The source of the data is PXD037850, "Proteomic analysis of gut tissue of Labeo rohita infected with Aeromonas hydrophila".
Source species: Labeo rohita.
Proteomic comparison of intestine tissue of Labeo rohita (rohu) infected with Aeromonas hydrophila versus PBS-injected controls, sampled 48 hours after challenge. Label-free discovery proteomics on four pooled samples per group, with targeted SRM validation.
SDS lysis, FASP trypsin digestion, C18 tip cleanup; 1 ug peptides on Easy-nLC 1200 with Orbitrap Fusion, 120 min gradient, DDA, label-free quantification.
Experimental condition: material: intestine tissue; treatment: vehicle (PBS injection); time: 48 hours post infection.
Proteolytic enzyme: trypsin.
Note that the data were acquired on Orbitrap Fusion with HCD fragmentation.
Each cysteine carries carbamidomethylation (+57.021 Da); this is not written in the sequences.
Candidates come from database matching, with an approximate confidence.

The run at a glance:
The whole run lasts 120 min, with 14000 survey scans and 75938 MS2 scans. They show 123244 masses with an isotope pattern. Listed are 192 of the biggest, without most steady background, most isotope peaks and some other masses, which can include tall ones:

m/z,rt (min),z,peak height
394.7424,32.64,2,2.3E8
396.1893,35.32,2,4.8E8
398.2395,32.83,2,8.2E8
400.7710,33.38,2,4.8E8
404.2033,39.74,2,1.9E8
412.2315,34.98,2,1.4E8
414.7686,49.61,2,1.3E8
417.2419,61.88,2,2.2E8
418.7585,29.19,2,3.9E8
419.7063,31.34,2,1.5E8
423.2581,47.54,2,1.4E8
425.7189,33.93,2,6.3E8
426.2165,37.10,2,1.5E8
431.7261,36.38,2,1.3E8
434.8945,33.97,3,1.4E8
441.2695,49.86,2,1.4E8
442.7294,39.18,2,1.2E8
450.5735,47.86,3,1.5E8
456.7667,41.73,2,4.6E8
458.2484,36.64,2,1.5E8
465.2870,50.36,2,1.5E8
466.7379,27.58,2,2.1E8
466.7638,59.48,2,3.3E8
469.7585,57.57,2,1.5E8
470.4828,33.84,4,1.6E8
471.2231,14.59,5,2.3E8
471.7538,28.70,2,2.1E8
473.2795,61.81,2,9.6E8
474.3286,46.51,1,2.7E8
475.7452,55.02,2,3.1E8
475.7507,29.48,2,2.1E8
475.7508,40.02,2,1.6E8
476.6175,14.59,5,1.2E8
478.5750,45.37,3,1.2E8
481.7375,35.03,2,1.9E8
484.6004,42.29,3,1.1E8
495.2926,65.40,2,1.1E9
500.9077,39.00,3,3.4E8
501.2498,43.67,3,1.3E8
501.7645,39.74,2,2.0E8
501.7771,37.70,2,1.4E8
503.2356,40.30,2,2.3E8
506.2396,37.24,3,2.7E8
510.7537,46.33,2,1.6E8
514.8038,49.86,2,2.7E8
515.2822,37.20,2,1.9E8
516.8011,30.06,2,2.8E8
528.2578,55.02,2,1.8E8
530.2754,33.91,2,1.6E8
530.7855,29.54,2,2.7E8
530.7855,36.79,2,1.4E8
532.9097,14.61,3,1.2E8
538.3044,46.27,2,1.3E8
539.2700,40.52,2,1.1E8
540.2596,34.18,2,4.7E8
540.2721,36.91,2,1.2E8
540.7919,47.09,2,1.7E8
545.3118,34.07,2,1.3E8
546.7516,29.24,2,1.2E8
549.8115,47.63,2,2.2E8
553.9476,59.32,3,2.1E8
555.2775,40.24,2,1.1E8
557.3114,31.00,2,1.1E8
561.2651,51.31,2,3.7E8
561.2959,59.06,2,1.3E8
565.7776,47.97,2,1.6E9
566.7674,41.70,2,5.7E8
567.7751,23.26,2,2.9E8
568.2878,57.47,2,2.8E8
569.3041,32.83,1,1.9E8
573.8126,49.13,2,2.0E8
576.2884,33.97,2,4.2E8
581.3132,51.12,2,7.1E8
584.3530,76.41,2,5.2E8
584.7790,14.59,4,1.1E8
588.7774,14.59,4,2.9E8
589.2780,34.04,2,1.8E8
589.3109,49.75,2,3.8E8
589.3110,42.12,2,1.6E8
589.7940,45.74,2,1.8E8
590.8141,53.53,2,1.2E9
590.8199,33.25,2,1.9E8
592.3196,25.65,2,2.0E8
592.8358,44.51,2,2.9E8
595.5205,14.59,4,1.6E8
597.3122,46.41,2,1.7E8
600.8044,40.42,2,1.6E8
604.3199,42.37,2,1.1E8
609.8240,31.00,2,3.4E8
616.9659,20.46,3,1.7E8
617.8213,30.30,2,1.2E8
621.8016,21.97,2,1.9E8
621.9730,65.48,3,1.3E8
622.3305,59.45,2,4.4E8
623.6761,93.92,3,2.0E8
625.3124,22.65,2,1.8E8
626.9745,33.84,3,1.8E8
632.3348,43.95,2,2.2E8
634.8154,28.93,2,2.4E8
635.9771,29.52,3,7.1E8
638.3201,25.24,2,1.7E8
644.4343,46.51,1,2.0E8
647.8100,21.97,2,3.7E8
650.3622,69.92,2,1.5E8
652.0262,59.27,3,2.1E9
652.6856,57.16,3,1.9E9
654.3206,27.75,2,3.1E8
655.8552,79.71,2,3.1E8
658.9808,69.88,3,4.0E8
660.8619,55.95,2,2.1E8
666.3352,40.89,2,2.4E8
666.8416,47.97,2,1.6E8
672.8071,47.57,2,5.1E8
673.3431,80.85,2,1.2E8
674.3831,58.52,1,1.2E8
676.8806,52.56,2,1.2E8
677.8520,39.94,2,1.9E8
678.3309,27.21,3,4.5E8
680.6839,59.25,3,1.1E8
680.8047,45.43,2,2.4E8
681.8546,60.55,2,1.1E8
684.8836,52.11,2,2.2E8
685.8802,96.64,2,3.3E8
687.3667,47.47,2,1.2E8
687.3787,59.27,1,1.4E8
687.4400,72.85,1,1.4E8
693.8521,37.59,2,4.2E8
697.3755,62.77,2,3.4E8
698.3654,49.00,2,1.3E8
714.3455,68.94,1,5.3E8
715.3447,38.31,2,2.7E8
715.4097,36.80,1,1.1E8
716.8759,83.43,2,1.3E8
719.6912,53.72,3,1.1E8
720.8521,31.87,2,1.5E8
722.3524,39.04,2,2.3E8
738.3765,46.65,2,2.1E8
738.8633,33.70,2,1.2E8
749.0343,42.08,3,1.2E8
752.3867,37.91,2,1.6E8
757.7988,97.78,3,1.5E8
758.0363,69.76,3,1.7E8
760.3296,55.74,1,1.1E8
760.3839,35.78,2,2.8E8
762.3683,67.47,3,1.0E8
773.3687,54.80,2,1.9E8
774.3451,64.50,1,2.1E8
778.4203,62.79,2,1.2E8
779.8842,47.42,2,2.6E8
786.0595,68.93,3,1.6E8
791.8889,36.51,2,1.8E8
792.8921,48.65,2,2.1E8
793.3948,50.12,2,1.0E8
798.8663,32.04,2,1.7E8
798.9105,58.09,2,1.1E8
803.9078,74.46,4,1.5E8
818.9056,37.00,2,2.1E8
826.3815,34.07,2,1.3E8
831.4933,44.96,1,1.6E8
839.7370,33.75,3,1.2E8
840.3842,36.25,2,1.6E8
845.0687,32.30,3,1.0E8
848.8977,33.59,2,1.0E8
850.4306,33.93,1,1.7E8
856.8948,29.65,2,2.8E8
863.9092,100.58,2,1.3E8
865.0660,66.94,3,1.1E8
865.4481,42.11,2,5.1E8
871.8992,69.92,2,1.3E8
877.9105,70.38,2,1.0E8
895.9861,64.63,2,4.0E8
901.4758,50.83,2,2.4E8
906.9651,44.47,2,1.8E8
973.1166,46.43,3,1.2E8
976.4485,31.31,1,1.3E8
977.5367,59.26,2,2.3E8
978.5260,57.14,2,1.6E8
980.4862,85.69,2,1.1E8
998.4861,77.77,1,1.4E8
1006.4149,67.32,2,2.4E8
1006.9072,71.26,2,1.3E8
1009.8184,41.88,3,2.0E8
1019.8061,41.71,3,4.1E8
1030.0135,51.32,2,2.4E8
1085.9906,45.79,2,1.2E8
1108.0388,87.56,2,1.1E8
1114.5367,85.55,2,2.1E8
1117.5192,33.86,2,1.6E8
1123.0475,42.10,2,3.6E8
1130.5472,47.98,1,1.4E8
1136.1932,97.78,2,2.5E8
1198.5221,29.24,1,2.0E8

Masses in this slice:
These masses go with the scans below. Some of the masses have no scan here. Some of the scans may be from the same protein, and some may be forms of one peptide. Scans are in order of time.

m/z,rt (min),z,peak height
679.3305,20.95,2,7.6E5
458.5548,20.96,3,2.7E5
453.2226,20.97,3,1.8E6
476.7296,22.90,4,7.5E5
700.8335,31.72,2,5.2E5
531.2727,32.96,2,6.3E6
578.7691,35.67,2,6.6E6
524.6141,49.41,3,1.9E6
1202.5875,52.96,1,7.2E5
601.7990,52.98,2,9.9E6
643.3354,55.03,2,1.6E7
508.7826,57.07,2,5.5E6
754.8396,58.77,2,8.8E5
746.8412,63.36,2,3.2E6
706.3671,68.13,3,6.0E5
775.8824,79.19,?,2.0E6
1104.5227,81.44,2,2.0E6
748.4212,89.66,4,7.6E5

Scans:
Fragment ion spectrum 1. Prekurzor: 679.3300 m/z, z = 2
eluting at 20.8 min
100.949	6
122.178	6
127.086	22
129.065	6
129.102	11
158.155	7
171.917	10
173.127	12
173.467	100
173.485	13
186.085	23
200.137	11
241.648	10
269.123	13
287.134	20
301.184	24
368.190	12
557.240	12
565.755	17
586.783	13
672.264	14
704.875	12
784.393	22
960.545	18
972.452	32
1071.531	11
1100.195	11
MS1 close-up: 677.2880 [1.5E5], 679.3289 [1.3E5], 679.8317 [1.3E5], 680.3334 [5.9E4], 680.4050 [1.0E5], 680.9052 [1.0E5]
Suggested sequence: GQTVGMGTTHSPGK (90%)
From: Villin-1 (ROHU_036546, A0A498N8P2)
Assignments: y1-18 = 129.102; b2 = 186.085; b3-18 = 269.123; b3 = 287.134; y3 = 301.184; b4-18 = 368.190; b6-17 = 557.240; y12^2 = 586.783; y8 = 784.393; y10 = 972.452; y11 = 1071.531

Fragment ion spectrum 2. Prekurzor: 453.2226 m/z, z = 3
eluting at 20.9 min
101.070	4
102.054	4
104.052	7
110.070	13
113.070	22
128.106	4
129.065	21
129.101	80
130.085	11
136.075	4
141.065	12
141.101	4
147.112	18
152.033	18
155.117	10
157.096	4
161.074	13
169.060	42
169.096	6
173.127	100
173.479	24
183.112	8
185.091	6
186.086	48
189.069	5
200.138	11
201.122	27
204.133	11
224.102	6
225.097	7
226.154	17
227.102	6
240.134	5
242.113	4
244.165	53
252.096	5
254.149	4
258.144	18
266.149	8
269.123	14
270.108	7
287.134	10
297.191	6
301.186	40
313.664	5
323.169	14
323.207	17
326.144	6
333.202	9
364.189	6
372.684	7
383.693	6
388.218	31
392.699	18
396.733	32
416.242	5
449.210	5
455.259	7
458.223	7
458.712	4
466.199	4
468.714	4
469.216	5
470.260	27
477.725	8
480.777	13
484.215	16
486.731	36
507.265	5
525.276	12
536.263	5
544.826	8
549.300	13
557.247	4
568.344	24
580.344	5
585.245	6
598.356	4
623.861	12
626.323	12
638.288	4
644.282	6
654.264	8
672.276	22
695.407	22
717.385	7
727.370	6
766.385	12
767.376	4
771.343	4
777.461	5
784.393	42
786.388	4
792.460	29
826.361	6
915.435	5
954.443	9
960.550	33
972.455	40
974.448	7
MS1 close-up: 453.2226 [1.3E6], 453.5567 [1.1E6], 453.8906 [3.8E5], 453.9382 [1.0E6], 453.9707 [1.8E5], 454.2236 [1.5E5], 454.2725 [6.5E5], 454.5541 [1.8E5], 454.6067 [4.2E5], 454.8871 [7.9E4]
The same neutral mass as scan 1, in a different charge state and at about the same time. Shared peaks include scan 1's b2, b3, y3, y8 and y10.
Suggested sequence: GQTVGMGTTHSPGK (99%)
From: Villin-1 (ROHU_036546, A0A498N8P2)
Assignments: imm(Q) = 101.070; imm(M) = 104.052; imm(H) = 110.070; y1-18 = 129.101; y1-17 = 130.085; y1 = 147.112; b2-17 = 169.060; b2 = 186.086; y2 = 204.133; int SPG-18 = 224.102; int TVG-18 = 240.134; int SPG = 242.113; int TVG = 258.144; b3-18 = 269.123; b3-17 = 270.108; b3 = 287.134; y3 = 301.186; y6^2 = 313.664; int THS = 326.144; y7^2 = 364.189; y8-18^2 = 383.693; y4 = 388.218; y8^2 = 392.699; y9-18^2 = 449.210; y9^2 = 458.223; y10-18^2 = 477.725; y10^2 = 486.731; y5-18 = 507.265; y5 = 525.276; y11^2 = 536.263; y6 = 626.323; y7 = 727.370; y8-18 = 766.385; y8 = 784.393; y9 = 915.435; y10-18 = 954.443; y10 = 972.455

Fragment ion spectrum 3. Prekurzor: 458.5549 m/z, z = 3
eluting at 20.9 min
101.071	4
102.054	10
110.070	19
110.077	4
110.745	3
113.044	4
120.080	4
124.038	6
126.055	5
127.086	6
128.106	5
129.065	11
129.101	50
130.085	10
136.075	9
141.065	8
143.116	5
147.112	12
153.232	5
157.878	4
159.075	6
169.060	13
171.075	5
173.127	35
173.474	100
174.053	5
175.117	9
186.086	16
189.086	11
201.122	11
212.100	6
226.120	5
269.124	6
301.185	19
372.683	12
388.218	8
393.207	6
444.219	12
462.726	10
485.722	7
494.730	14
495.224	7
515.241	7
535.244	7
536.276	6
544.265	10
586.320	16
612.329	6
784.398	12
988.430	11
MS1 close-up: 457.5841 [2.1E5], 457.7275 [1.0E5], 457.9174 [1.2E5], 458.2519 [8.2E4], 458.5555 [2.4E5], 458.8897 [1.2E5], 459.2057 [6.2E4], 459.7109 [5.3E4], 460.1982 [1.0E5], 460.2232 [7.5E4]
Against scan 2, this peptide measures about 16.00 Da heavier. Recurring here: scan 2's b2, y1, y3, y4 and y8. Shifted by that mass, divided by the ion's charge: that scan's y10^2 to 494.730, y11^2 to 544.265.
Suggested sequence: GQTVGM[+15.9949]GTTHSPGK (99%)
From: Villin-1 (ROHU_036546, A0A498N8P2)
Assignments: imm(Q) = 101.071; imm(H) = 110.070; y1-18 = 129.101; y1-17 = 130.085; y1 = 147.112; b2-17 = 169.060; b2 = 186.086; b3-18 = 269.124; y3 = 301.185; y4 = 388.218; y10-64^2 = 462.726; y10-18^2 = 485.722; y10^2 = 494.730; y11^2 = 544.265; y8 = 784.398

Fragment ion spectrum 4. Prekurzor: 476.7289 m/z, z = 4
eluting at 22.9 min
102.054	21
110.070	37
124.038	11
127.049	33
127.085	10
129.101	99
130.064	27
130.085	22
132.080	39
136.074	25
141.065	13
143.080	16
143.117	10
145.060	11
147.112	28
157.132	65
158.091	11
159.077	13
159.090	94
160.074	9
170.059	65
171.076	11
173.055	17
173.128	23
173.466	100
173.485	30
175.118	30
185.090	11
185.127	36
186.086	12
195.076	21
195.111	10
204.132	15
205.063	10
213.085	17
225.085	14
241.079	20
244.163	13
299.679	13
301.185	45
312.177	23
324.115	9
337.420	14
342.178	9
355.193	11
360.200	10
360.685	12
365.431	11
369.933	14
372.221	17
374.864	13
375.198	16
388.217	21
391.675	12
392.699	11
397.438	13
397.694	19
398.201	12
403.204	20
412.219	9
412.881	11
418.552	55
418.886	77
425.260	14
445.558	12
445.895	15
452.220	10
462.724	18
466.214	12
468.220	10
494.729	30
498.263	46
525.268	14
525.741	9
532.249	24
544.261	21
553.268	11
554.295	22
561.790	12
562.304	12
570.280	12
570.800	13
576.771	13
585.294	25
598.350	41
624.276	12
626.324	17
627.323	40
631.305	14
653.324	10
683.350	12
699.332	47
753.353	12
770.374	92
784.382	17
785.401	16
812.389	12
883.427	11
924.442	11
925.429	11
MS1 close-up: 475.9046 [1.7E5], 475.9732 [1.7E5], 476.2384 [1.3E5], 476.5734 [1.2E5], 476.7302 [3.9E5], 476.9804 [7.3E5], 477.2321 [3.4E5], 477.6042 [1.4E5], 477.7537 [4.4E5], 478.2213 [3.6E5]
Compared with scan 3, the neutral mass is about 530.24 Da heavier. Shared peaks include scan 3's y1, y3, y4, y8, y10^2 and y11^2.
Suggested sequence: WTDKGQTVGM[+15.9949]GTTHSPGK (99%)
From: Villin-1 (ROHU_036546, A0A498N8P2)
Assignments: imm(H) = 110.070; y1-18 = 129.101; y1-17 = 130.085; y1 = 147.112; imm(W) = 159.090; y2 = 204.132; y3 = 301.185; y4 = 388.217; y8^2 = 392.699; y9^2 = 466.214; y10^2 = 494.729; y5 = 525.268; y11^2 = 544.261; y6 = 626.324; y8 = 784.382; y10-64 = 924.442

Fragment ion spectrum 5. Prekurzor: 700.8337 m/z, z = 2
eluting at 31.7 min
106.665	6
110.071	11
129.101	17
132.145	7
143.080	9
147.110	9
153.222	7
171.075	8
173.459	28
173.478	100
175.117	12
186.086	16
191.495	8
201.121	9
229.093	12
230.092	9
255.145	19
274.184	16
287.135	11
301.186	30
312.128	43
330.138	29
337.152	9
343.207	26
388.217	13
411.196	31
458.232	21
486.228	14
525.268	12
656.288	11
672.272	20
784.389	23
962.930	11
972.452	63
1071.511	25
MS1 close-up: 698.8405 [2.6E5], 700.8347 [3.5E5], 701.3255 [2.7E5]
Compared with scan 2, the neutral mass is about 43.01 Da heavier. Recurring here: scan 2's y1, y3, y4, y5, y8 and y10. Shifted by that mass: scan 2's b2 to 229.093, b3 to 330.138.
Suggested sequence: [+43.0058]-GQTVGMGTTHSPGK (90%)
From: Villin-1 (ROHU_036546, A0A498N8P2)
Assignments: imm(H) = 110.071; y1-18 = 129.101; y1 = 147.110; int TV = 201.121; b2 = 229.093; y3 = 301.186; b3-18 = 312.128; b3 = 330.138; y4 = 388.217; b4-18 = 411.196; a5 = 458.232; b5 = 486.228; y5 = 525.268; b7-18 = 656.288; y8 = 784.389; y10 = 972.452; y11 = 1071.511

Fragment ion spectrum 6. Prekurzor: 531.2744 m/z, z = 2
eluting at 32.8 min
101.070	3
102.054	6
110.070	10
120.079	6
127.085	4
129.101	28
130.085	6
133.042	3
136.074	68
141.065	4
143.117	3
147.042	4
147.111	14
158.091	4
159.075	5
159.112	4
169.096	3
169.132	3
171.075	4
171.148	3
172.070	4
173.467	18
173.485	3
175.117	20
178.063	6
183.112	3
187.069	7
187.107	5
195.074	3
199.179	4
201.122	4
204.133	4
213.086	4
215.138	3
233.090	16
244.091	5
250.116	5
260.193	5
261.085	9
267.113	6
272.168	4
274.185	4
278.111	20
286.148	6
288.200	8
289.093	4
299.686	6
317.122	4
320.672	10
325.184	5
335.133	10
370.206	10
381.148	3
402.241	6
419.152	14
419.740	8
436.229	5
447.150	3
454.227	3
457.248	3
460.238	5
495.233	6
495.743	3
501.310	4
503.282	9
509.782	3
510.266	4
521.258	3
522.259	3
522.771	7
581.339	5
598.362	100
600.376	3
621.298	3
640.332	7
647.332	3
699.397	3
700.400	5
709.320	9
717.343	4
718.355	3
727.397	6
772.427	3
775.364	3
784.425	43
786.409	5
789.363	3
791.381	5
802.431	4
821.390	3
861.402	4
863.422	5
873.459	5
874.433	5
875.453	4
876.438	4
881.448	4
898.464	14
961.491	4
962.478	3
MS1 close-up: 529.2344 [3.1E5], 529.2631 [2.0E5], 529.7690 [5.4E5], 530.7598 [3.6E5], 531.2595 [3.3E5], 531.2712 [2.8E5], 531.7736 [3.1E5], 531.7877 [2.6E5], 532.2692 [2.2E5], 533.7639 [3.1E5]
Suggested sequence: YNGEPVQVR (99%)
From: Villin-1 (ROHU_036546, A0A498N8P2)
Assignments: imm(Q) = 101.070; imm(E) = 102.054; imm(Y) = 136.074; y1-17 = 158.091; int GE-28 = 159.075; int NG = 172.070; y1 = 175.117; int GE = 187.069; a2 = 250.116; b2-17 = 261.085; y2 = 274.185; b2 = 278.111; y5^2 = 299.686; b3-18 = 317.122; int PVQ = 325.184; b3 = 335.133; y3 = 402.241; b4-17 = 447.150; int EPVQ = 454.227; y4 = 501.310; p-18^2 = 522.259; y5-17 = 581.339; y5 = 598.362; y6 = 727.397; y7 = 784.425; y8-17 = 881.448; y8 = 898.464

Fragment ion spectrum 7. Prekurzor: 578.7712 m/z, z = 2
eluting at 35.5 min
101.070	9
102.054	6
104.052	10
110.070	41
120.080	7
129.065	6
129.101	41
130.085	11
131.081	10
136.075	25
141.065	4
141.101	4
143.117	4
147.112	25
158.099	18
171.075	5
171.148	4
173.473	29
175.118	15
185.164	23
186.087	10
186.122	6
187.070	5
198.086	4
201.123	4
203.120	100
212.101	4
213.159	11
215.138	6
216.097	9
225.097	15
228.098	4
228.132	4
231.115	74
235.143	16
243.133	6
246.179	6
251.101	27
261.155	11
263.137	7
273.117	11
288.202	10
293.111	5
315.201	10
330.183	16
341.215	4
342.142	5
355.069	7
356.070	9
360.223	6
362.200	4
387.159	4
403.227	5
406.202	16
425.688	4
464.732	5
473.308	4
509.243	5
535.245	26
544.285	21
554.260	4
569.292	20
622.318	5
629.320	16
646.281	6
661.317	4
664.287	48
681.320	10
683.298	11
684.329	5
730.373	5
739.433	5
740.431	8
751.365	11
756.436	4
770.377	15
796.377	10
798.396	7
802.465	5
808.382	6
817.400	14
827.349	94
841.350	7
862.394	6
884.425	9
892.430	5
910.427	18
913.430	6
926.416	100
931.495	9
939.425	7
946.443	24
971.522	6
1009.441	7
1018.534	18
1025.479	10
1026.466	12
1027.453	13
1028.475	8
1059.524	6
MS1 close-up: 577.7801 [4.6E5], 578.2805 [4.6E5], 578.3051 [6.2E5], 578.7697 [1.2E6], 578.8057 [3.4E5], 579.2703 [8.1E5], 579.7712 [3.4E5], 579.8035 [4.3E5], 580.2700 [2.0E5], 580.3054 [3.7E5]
Suggested sequence: MVVYEEGSSR (99%)
From: Villin-1 (ROHU_036546, A0A498N8P2)
Assignments: imm(E) = 102.054; imm(M) = 104.052; imm(Y) = 136.075; y1 = 175.118; a2 = 203.120; b2 = 231.115; b3 = 330.183; y4 = 406.202; y5 = 535.245; y6-18 = 646.281; y6 = 664.287; y7 = 827.349; y8 = 926.416; y9 = 1025.479

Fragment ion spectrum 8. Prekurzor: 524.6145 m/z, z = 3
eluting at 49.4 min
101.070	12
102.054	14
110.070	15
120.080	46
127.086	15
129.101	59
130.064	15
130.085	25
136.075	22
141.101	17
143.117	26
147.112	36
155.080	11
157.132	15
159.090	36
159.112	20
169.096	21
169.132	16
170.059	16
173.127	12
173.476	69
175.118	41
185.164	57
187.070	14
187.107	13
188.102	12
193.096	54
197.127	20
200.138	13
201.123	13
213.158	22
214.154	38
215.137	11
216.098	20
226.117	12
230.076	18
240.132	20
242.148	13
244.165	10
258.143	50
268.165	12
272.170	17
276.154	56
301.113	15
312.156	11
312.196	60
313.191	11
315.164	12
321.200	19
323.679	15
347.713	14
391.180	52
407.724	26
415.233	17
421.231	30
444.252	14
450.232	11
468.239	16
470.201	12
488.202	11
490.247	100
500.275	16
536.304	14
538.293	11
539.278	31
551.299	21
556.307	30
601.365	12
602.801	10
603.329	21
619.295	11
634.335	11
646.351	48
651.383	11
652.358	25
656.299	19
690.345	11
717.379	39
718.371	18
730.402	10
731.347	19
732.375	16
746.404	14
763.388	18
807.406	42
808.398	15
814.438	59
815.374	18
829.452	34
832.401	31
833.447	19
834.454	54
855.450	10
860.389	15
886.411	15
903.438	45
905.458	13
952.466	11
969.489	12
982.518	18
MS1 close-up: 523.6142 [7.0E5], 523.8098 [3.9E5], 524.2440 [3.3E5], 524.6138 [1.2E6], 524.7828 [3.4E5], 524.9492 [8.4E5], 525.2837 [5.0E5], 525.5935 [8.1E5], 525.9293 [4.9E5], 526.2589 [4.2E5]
Suggested sequence: QIKDAIADNIVDEK (99%)
From: Villin-1 (ROHU_036546, A0A498N8P2)
Assignments: a1 = 101.070; imm(E) = 102.054; y1-18 = 129.101; y1-17 = 130.085; y1 = 147.112; a2 = 214.154; b2 = 242.148; y2-18 = 258.143; y2 = 276.154; int ADN = 301.113; int KDA = 315.164; y3 = 391.180; b4-17 = 468.239; y4 = 490.247; b5-18 = 538.293; b5-17 = 539.278; b5 = 556.307; y5 = 603.329; b6-18 = 651.383; b6-17 = 652.358; y6 = 717.379; y7-17 = 815.374; y7 = 832.401; b8 = 855.450; y8-17 = 886.411; y8 = 903.438; b9-17 = 952.466; b9 = 969.489

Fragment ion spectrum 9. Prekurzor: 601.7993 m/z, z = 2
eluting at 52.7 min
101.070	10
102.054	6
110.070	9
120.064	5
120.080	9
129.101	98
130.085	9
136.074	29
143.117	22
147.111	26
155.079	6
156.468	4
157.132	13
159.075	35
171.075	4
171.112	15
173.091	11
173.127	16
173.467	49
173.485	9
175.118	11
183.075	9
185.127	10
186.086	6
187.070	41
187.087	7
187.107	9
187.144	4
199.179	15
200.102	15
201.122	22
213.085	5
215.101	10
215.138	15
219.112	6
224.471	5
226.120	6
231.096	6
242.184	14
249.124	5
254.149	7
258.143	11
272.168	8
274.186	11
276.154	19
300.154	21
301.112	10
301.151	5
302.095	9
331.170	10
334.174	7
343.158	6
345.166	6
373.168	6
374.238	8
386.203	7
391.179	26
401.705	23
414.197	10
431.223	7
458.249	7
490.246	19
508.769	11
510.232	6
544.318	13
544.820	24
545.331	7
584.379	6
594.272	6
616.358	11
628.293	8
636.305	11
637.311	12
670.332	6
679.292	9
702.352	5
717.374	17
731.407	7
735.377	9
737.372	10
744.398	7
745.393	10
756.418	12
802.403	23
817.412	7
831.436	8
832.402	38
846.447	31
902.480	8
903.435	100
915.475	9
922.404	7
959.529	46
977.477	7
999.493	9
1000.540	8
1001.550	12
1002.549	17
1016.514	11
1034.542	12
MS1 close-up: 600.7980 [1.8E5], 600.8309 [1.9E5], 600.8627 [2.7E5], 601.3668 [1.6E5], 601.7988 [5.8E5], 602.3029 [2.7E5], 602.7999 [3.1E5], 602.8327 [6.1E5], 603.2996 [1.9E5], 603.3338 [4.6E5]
Relative to scan 8, this peptide measures about 369.24 Da lighter. Recurring here: that scan's y1, y2, y3, y4, y6, y7 and y8. Shifted by that mass: that scan's b5 to 187.070 (b2 here).
Suggested sequence: DAIADNIVDEK (99%)
From: Villin-1 (ROHU_036546, A0A498N8P2)
Assignments: imm(E) = 102.054; y1-18 = 129.101; y1-17 = 130.085; y1 = 147.111; a2 = 159.075; b2 = 187.070; y2-18 = 258.143; y2 = 276.154; b3 = 300.154; int ADN = 301.112; int DNI = 343.158; y3-18 = 373.168; y3 = 391.179; int IADN = 414.197; y4 = 490.246; y6 = 717.374; y7 = 832.402; y8 = 903.435; y9-17 = 999.493; y9 = 1016.514

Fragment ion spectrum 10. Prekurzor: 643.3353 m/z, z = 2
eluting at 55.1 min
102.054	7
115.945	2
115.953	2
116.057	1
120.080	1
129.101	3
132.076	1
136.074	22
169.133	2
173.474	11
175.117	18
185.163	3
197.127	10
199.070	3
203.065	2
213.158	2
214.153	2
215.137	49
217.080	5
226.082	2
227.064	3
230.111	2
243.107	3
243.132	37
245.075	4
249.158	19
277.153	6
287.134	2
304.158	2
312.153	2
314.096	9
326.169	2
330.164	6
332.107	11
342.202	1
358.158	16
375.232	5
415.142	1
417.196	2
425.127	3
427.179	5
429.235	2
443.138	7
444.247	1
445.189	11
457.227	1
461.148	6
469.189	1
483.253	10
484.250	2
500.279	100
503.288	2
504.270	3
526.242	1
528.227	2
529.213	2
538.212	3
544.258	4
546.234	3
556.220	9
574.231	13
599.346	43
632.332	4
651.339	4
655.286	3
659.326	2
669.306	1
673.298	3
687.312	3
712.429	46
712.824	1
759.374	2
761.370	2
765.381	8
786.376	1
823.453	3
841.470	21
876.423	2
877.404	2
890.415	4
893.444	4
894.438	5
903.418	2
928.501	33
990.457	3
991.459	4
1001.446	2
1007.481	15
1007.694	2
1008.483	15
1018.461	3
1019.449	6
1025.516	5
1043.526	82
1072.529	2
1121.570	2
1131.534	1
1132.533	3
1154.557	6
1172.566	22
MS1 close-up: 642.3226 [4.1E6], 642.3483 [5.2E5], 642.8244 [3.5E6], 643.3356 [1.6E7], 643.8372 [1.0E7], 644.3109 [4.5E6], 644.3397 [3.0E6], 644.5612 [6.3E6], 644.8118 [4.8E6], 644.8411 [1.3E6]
Suggested sequence: IEDSELVPVER (99%)
From: Villin-1 (ROHU_036546, A0A498N8P2)
Assignments: imm(E) = 102.054; int VP-28 = 169.133; y1 = 175.117; int LV-28 = 185.163; int VP = 197.127; int SE-18 = 199.070; int DS = 203.065; int LV = 213.158; a2 = 215.137; int SE = 217.080; int ED-18 = 227.064; b2 = 243.132; int ED = 245.075; y2-17 = 287.134; y2 = 304.158; int EDS-18 = 314.096; int PVE = 326.169; a3 = 330.164; int EDS = 332.107; int ELV = 342.202; b3 = 358.158; a4 = 417.196; b4-18 = 427.179; b4 = 445.189; int EDSE = 461.148; y4-17 = 483.253; y4 = 500.279; a5 = 546.234; b5-18 = 556.220; b5 = 574.231; y5 = 599.346; b6-18 = 669.306; b6 = 687.312; y6 = 712.429; b7 = 786.376; y7-18 = 823.453; y7 = 841.470; y8 = 928.501; y9-18 = 1025.516; y9 = 1043.526; y10-18 = 1154.557; y10 = 1172.566
Looks chimeric with: QLEDEQNSLKEQLEEEEEAKR (4+, m/z 644.31): y4 = 503.288; y5 = 632.332; y6 = 761.370; y7 = 890.415; y8 = 1019.449; y9 = 1132.533

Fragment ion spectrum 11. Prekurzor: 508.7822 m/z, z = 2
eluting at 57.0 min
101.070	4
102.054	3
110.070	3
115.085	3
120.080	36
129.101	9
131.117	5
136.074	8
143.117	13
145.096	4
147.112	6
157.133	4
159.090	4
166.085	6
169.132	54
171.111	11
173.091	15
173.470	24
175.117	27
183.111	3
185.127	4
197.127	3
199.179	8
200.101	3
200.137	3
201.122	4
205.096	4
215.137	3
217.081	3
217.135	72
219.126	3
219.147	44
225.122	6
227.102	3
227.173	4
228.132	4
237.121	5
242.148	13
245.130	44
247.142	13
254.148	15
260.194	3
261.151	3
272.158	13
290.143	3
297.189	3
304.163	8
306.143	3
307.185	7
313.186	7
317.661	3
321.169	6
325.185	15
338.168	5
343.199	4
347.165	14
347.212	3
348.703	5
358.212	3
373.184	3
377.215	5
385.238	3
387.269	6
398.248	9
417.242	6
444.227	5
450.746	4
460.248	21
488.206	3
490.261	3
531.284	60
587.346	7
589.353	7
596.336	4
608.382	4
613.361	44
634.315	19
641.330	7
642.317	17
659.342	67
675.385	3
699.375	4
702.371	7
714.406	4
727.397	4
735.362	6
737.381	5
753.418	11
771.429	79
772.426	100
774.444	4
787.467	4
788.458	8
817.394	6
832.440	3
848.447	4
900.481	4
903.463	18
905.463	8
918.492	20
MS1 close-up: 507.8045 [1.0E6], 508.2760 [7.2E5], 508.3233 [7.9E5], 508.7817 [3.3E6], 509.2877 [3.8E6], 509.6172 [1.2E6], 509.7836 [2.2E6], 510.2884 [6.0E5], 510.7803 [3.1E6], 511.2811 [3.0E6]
Suggested sequence: LMIQALGDR (99%)
From: Villin-1 (ROHU_036546, A0A498N8P2)
Assignments: imm(Q) = 101.070; y1 = 175.117; a2 = 217.135; int ALG = 242.148; b2 = 245.130; y2 = 290.143; int IQA = 313.186; y6-18^2 = 321.169; y3 = 347.165; b3 = 358.212; int MIQ = 373.184; int MIQA = 444.227; y4 = 460.248; y5 = 531.284; y6-18 = 641.330; y6-17 = 642.317; y6 = 659.342; y7 = 772.426; y8 = 903.463
Looks chimeric with: VFGTPEVLR (2+, m/z 509.29): b2 = 247.142; b3 = 304.163; y3 = 387.269; y5 = 613.361; y6 = 714.406; y7 = 771.429; y8 = 918.492

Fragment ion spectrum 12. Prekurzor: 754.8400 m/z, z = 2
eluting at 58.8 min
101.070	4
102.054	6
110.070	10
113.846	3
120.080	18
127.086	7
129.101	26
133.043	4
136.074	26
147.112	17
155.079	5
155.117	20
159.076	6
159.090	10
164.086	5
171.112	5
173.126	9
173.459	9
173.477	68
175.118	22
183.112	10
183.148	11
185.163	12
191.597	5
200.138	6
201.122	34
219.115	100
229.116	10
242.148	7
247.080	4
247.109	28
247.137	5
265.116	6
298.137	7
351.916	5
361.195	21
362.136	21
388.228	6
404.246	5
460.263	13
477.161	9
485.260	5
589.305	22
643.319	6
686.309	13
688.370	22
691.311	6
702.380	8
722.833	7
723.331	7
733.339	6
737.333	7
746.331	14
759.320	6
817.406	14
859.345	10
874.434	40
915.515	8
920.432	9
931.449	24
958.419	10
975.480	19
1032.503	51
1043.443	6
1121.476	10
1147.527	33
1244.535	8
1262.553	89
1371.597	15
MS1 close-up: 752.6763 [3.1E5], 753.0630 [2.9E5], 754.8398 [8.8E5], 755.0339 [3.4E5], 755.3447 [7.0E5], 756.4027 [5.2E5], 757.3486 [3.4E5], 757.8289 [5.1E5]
Suggested sequence: M[+15.9949]VDDGTGEVEVWR (99%)
From: Villin-1 (ROHU_036546, A0A498N8P2)
Assignments: imm(E) = 102.054; int GT = 159.076; imm(W) = 159.090; y1 = 175.118; b2-64 = 183.112; int EV-28 = 201.122; a2 = 219.115; int EV = 229.116; b2 = 247.109; b3-64 = 298.137; y2 = 361.195; b3 = 362.136; y3 = 460.263; b4 = 477.161; y4 = 589.305; y5 = 688.370; p-64^2 = 722.833; p-64^2 iso1 = 723.331; y6 = 817.406; y7 = 874.434; y8 = 975.480; y9 = 1032.503; y10 = 1147.527; y11-18 = 1244.535; y11 = 1262.553

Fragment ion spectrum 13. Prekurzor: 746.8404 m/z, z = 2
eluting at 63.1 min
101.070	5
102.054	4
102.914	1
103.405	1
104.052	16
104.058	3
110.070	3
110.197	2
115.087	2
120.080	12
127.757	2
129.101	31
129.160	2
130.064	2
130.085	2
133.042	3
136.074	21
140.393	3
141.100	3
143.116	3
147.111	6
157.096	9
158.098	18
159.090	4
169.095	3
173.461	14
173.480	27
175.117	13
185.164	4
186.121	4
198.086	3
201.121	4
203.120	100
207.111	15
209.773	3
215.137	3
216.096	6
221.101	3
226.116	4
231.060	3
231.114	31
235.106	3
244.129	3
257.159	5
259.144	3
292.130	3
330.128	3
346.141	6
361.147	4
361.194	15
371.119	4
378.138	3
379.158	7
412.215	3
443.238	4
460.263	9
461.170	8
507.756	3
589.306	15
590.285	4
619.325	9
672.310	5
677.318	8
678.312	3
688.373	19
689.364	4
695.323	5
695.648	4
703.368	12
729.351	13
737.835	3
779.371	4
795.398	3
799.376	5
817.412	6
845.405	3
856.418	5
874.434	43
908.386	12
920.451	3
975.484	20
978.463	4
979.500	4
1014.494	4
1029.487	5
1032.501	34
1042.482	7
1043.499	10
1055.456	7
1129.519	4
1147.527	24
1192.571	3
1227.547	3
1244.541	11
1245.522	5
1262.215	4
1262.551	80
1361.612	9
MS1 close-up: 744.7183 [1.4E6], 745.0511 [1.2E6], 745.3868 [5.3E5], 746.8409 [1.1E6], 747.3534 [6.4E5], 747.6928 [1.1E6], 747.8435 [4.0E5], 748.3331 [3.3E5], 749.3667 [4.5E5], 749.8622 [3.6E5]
Against scan 12, this peptide measures about 16.00 Da lighter. Recurring here: scan 12's y4, y5, y6, y7, y8, y9, y10 and y11. Moved by the same mass: scan 12's b2 to 231.114, b3 to 346.141, b4 to 461.170.
Suggested sequence: MVDDGTGEVEVWR (99%)
From: Villin-1 (ROHU_036546, A0A498N8P2)
Assignments: imm(E) = 102.054; imm(M) = 104.052; imm(W) = 159.090; y1 = 175.117; int GTG-18 = 198.086; a2 = 203.120; int GTG = 216.096; int DD = 231.060; b2 = 231.114; int VDD = 330.128; b3 = 346.141; y2 = 361.194; y3-17 = 443.238; y3 = 460.263; b4 = 461.170; y9-18^2 = 507.756; y4 = 589.306; y12-18^2 = 672.310; y5 = 688.373; p-18^2 = 737.835; y6 = 817.412; y7-18 = 856.418; y7 = 874.434; y8 = 975.484; y9-18 = 1014.494; y9 = 1032.501; y10-18 = 1129.519; y10 = 1147.527; y11-18 = 1244.541; y11-17 = 1245.522; y11 = 1262.551; y12 = 1361.612

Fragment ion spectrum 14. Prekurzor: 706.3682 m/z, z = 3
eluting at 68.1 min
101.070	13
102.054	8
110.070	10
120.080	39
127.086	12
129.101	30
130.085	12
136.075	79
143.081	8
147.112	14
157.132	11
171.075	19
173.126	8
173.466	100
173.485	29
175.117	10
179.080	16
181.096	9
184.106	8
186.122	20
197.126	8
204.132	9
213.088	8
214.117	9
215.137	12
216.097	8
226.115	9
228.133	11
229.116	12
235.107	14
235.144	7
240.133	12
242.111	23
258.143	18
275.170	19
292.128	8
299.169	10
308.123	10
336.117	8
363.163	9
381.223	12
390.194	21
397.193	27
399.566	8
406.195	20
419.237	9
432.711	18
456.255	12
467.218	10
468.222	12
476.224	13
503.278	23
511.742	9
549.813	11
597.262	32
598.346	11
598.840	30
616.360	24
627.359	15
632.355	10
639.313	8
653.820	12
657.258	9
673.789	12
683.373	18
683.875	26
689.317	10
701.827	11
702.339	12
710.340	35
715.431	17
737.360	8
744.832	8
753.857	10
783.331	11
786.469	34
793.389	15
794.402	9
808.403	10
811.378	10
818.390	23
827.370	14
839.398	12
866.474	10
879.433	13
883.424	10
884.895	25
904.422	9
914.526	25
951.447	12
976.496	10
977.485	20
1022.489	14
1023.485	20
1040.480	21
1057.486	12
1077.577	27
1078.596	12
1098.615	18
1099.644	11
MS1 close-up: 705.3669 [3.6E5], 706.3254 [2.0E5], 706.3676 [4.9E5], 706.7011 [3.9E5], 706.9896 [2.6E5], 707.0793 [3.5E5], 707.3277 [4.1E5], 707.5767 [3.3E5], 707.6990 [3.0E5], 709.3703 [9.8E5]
Suggested sequence: HASTAELTASAYQAVILDQK (99%)
From: Villin-1 (ROHU_036546, A0A498N8P2)
Assignments: imm(Q) = 101.070; imm(E) = 102.054; imm(H) = 110.070; y1-18 = 129.101; y1-17 = 130.085; imm(Y) = 136.075; y1 = 147.112; y2-17 = 258.143; y2 = 275.170; int QAV = 299.169; int AYQ = 363.163; y3 = 390.194; b8-18^2 = 397.193; b8^2 = 406.195; b9-18^2 = 432.711; b5 = 468.222; b10-18^2 = 476.224; y4 = 503.278; b11-18^2 = 511.742; b6 = 597.262; y5-18 = 598.346; y5 = 616.360; b14^2 = 701.827; b7 = 710.340; y6 = 715.431; y7 = 786.469; b8-18 = 793.389; b8 = 811.378; y8 = 914.526; b10-18 = 951.447; b19-17^2 = 977.485; b11-18 = 1022.489; b11 = 1040.480; y9 = 1077.577

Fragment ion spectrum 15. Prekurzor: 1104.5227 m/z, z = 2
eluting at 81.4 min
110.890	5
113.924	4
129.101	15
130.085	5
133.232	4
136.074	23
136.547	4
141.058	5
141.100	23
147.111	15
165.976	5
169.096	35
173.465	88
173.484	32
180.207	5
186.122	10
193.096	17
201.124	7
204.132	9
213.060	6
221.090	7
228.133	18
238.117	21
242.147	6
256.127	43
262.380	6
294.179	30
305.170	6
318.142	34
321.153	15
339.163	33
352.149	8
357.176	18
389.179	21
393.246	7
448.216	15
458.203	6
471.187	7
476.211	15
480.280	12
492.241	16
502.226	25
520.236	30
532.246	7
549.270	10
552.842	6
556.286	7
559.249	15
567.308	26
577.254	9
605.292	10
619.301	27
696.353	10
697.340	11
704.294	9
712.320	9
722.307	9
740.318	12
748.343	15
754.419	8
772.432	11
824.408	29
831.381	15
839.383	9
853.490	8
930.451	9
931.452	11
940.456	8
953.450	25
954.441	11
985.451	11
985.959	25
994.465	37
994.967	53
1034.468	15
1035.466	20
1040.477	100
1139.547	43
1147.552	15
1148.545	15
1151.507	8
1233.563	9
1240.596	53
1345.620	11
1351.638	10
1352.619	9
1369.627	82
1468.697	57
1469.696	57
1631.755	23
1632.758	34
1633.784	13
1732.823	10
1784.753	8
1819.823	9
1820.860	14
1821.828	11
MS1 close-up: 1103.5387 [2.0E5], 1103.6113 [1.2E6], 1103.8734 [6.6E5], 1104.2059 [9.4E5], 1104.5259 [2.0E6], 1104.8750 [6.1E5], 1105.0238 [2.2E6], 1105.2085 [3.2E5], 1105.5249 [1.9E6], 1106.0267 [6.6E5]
Suggested sequence: GYPASTYVETVSEGAESSVFK (99%)
From: Villin-1 (ROHU_036546, A0A498N8P2)
Assignments: y1-18 = 129.101; y1-17 = 130.085; imm(Y) = 136.074; int PA-28 = 141.100; y1 = 147.111; int PA = 169.096; a2 = 193.096; int TV = 201.124; b2 = 221.090; int PAS-18 = 238.117; int PAS = 256.127; y2 = 294.179; b3 = 318.142; int STY = 352.149; int PAST = 357.176; b4 = 389.179; y3 = 393.246; a5 = 448.216; b5-18 = 458.203; b5 = 476.211; y4 = 480.280; int PASTY = 520.236; b6-18 = 559.249; y5 = 567.308; b6 = 577.254; int PASTYV = 619.301; y6 = 696.353; a7 = 712.320; b7-18 = 722.307; b7 = 740.318; y8 = 824.408; b8 = 839.383; y9 = 953.450; y19-17^2 = 985.959; y19^2 = 994.465; y19^2 iso1 = 994.967; y10 = 1040.477; y11 = 1139.547; y12 = 1240.596; y13-18 = 1351.638; y13-17 = 1352.619; y13 = 1369.627; y14 = 1468.697; y14 iso1 = 1469.696; y15 = 1631.755; y15 iso1 = 1632.758; y16 = 1732.823

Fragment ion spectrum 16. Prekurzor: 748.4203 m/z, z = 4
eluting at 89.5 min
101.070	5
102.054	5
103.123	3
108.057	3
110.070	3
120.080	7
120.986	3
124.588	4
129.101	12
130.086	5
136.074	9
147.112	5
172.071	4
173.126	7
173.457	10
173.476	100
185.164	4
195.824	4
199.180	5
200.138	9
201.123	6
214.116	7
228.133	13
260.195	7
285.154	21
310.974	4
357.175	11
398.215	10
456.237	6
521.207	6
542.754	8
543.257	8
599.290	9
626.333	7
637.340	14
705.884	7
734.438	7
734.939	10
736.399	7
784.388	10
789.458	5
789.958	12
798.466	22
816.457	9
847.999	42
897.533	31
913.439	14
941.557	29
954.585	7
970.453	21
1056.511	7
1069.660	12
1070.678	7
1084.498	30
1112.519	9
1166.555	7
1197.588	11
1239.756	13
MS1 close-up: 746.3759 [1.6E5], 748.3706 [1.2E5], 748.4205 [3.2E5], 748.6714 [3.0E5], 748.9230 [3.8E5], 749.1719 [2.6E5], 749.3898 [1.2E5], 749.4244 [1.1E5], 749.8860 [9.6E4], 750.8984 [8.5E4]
Suggested sequence: LFHISDAEGNLVVQEVAVKPLTQELLK (99%)
From: Villin-1 (ROHU_036546, A0A498N8P2)
Assignments: imm(Q) = 101.070; imm(E) = 102.054; imm(H) = 110.070; imm(F) = 120.080; y1-18 = 129.101; y1-17 = 130.086; y1 = 147.112; int GN = 172.071; int IS-28 = 173.126; int NL-28 = 200.138; int IS = 201.123; int NL = 228.133; y2 = 260.195; int GNL = 285.154; int VQE = 357.175; b3 = 398.215; b10^2 = 542.754; b10^2 iso1 = 543.257; b11^2 = 599.290; y13^2 = 734.438; y13^2 iso1 = 734.939; b7 = 784.388; y14-18^2 = 789.458; y14-17^2 = 789.958; y14^2 = 798.466; y15^2 = 847.999; y16^2 = 897.533; b8 = 913.439; y8 = 941.557; b9 = 970.453; y9 = 1069.660; b10 = 1084.498; b11 = 1197.588; y11 = 1239.756

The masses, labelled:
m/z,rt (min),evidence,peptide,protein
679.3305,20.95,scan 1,GQTVGMGTTHSPGK,Villin-1 (A0A498N8P2)
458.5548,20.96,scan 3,GQTVGM[+15.9949]GTTHSPGK,Villin-1 (A0A498N8P2)
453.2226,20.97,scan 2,GQTVGMGTTHSPGK,Villin-1 (A0A498N8P2)
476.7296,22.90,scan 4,WTDKGQTVGM[+15.9949]GTTHSPGK,Villin-1 (A0A498N8P2)
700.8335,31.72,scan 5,[+43.0058]-GQTVGMGTTHSPGK,Villin-1 (A0A498N8P2)
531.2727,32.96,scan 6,YNGEPVQVR,Villin-1 (A0A498N8P2)
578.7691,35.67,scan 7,MVVYEEGSSR,Villin-1 (A0A498N8P2)
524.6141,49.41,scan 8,QIKDAIADNIVDEK,Villin-1 (A0A498N8P2)
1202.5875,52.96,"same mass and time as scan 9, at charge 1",DAIADNIVDEK,Villin-1 (A0A498N8P2)
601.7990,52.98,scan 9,DAIADNIVDEK,Villin-1 (A0A498N8P2)
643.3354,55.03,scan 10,IEDSELVPVER,Villin-1 (A0A498N8P2)
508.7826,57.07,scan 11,LMIQALGDR,Villin-1 (A0A498N8P2)
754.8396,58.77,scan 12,M[+15.9949]VDDGTGEVEVWR,Villin-1 (A0A498N8P2)
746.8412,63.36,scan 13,MVDDGTGEVEVWR,Villin-1 (A0A498N8P2)
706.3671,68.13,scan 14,HASTAELTASAYQAVILDQK,Villin-1 (A0A498N8P2)
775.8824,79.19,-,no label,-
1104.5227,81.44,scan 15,GYPASTYVETVSEGAESSVFK,Villin-1 (A0A498N8P2)
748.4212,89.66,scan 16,LFHISDAEGNLVVQEVAVKPLTQELLK,Villin-1 (A0A498N8P2)

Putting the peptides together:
- Scans 1, 2, 3, 4, 5, 6, 7, 8, 9, 10, 11, 12, 13, 14, 15 and 16: 12 peptides of Villin-1 (ROHU_036546, A0A498N8P2). These scans cover residues 867-875, 877-890, 897-923, 965-985, 991-1008, 1034-1057, 1092-1120 and 1138-1147 of its 1477 residues.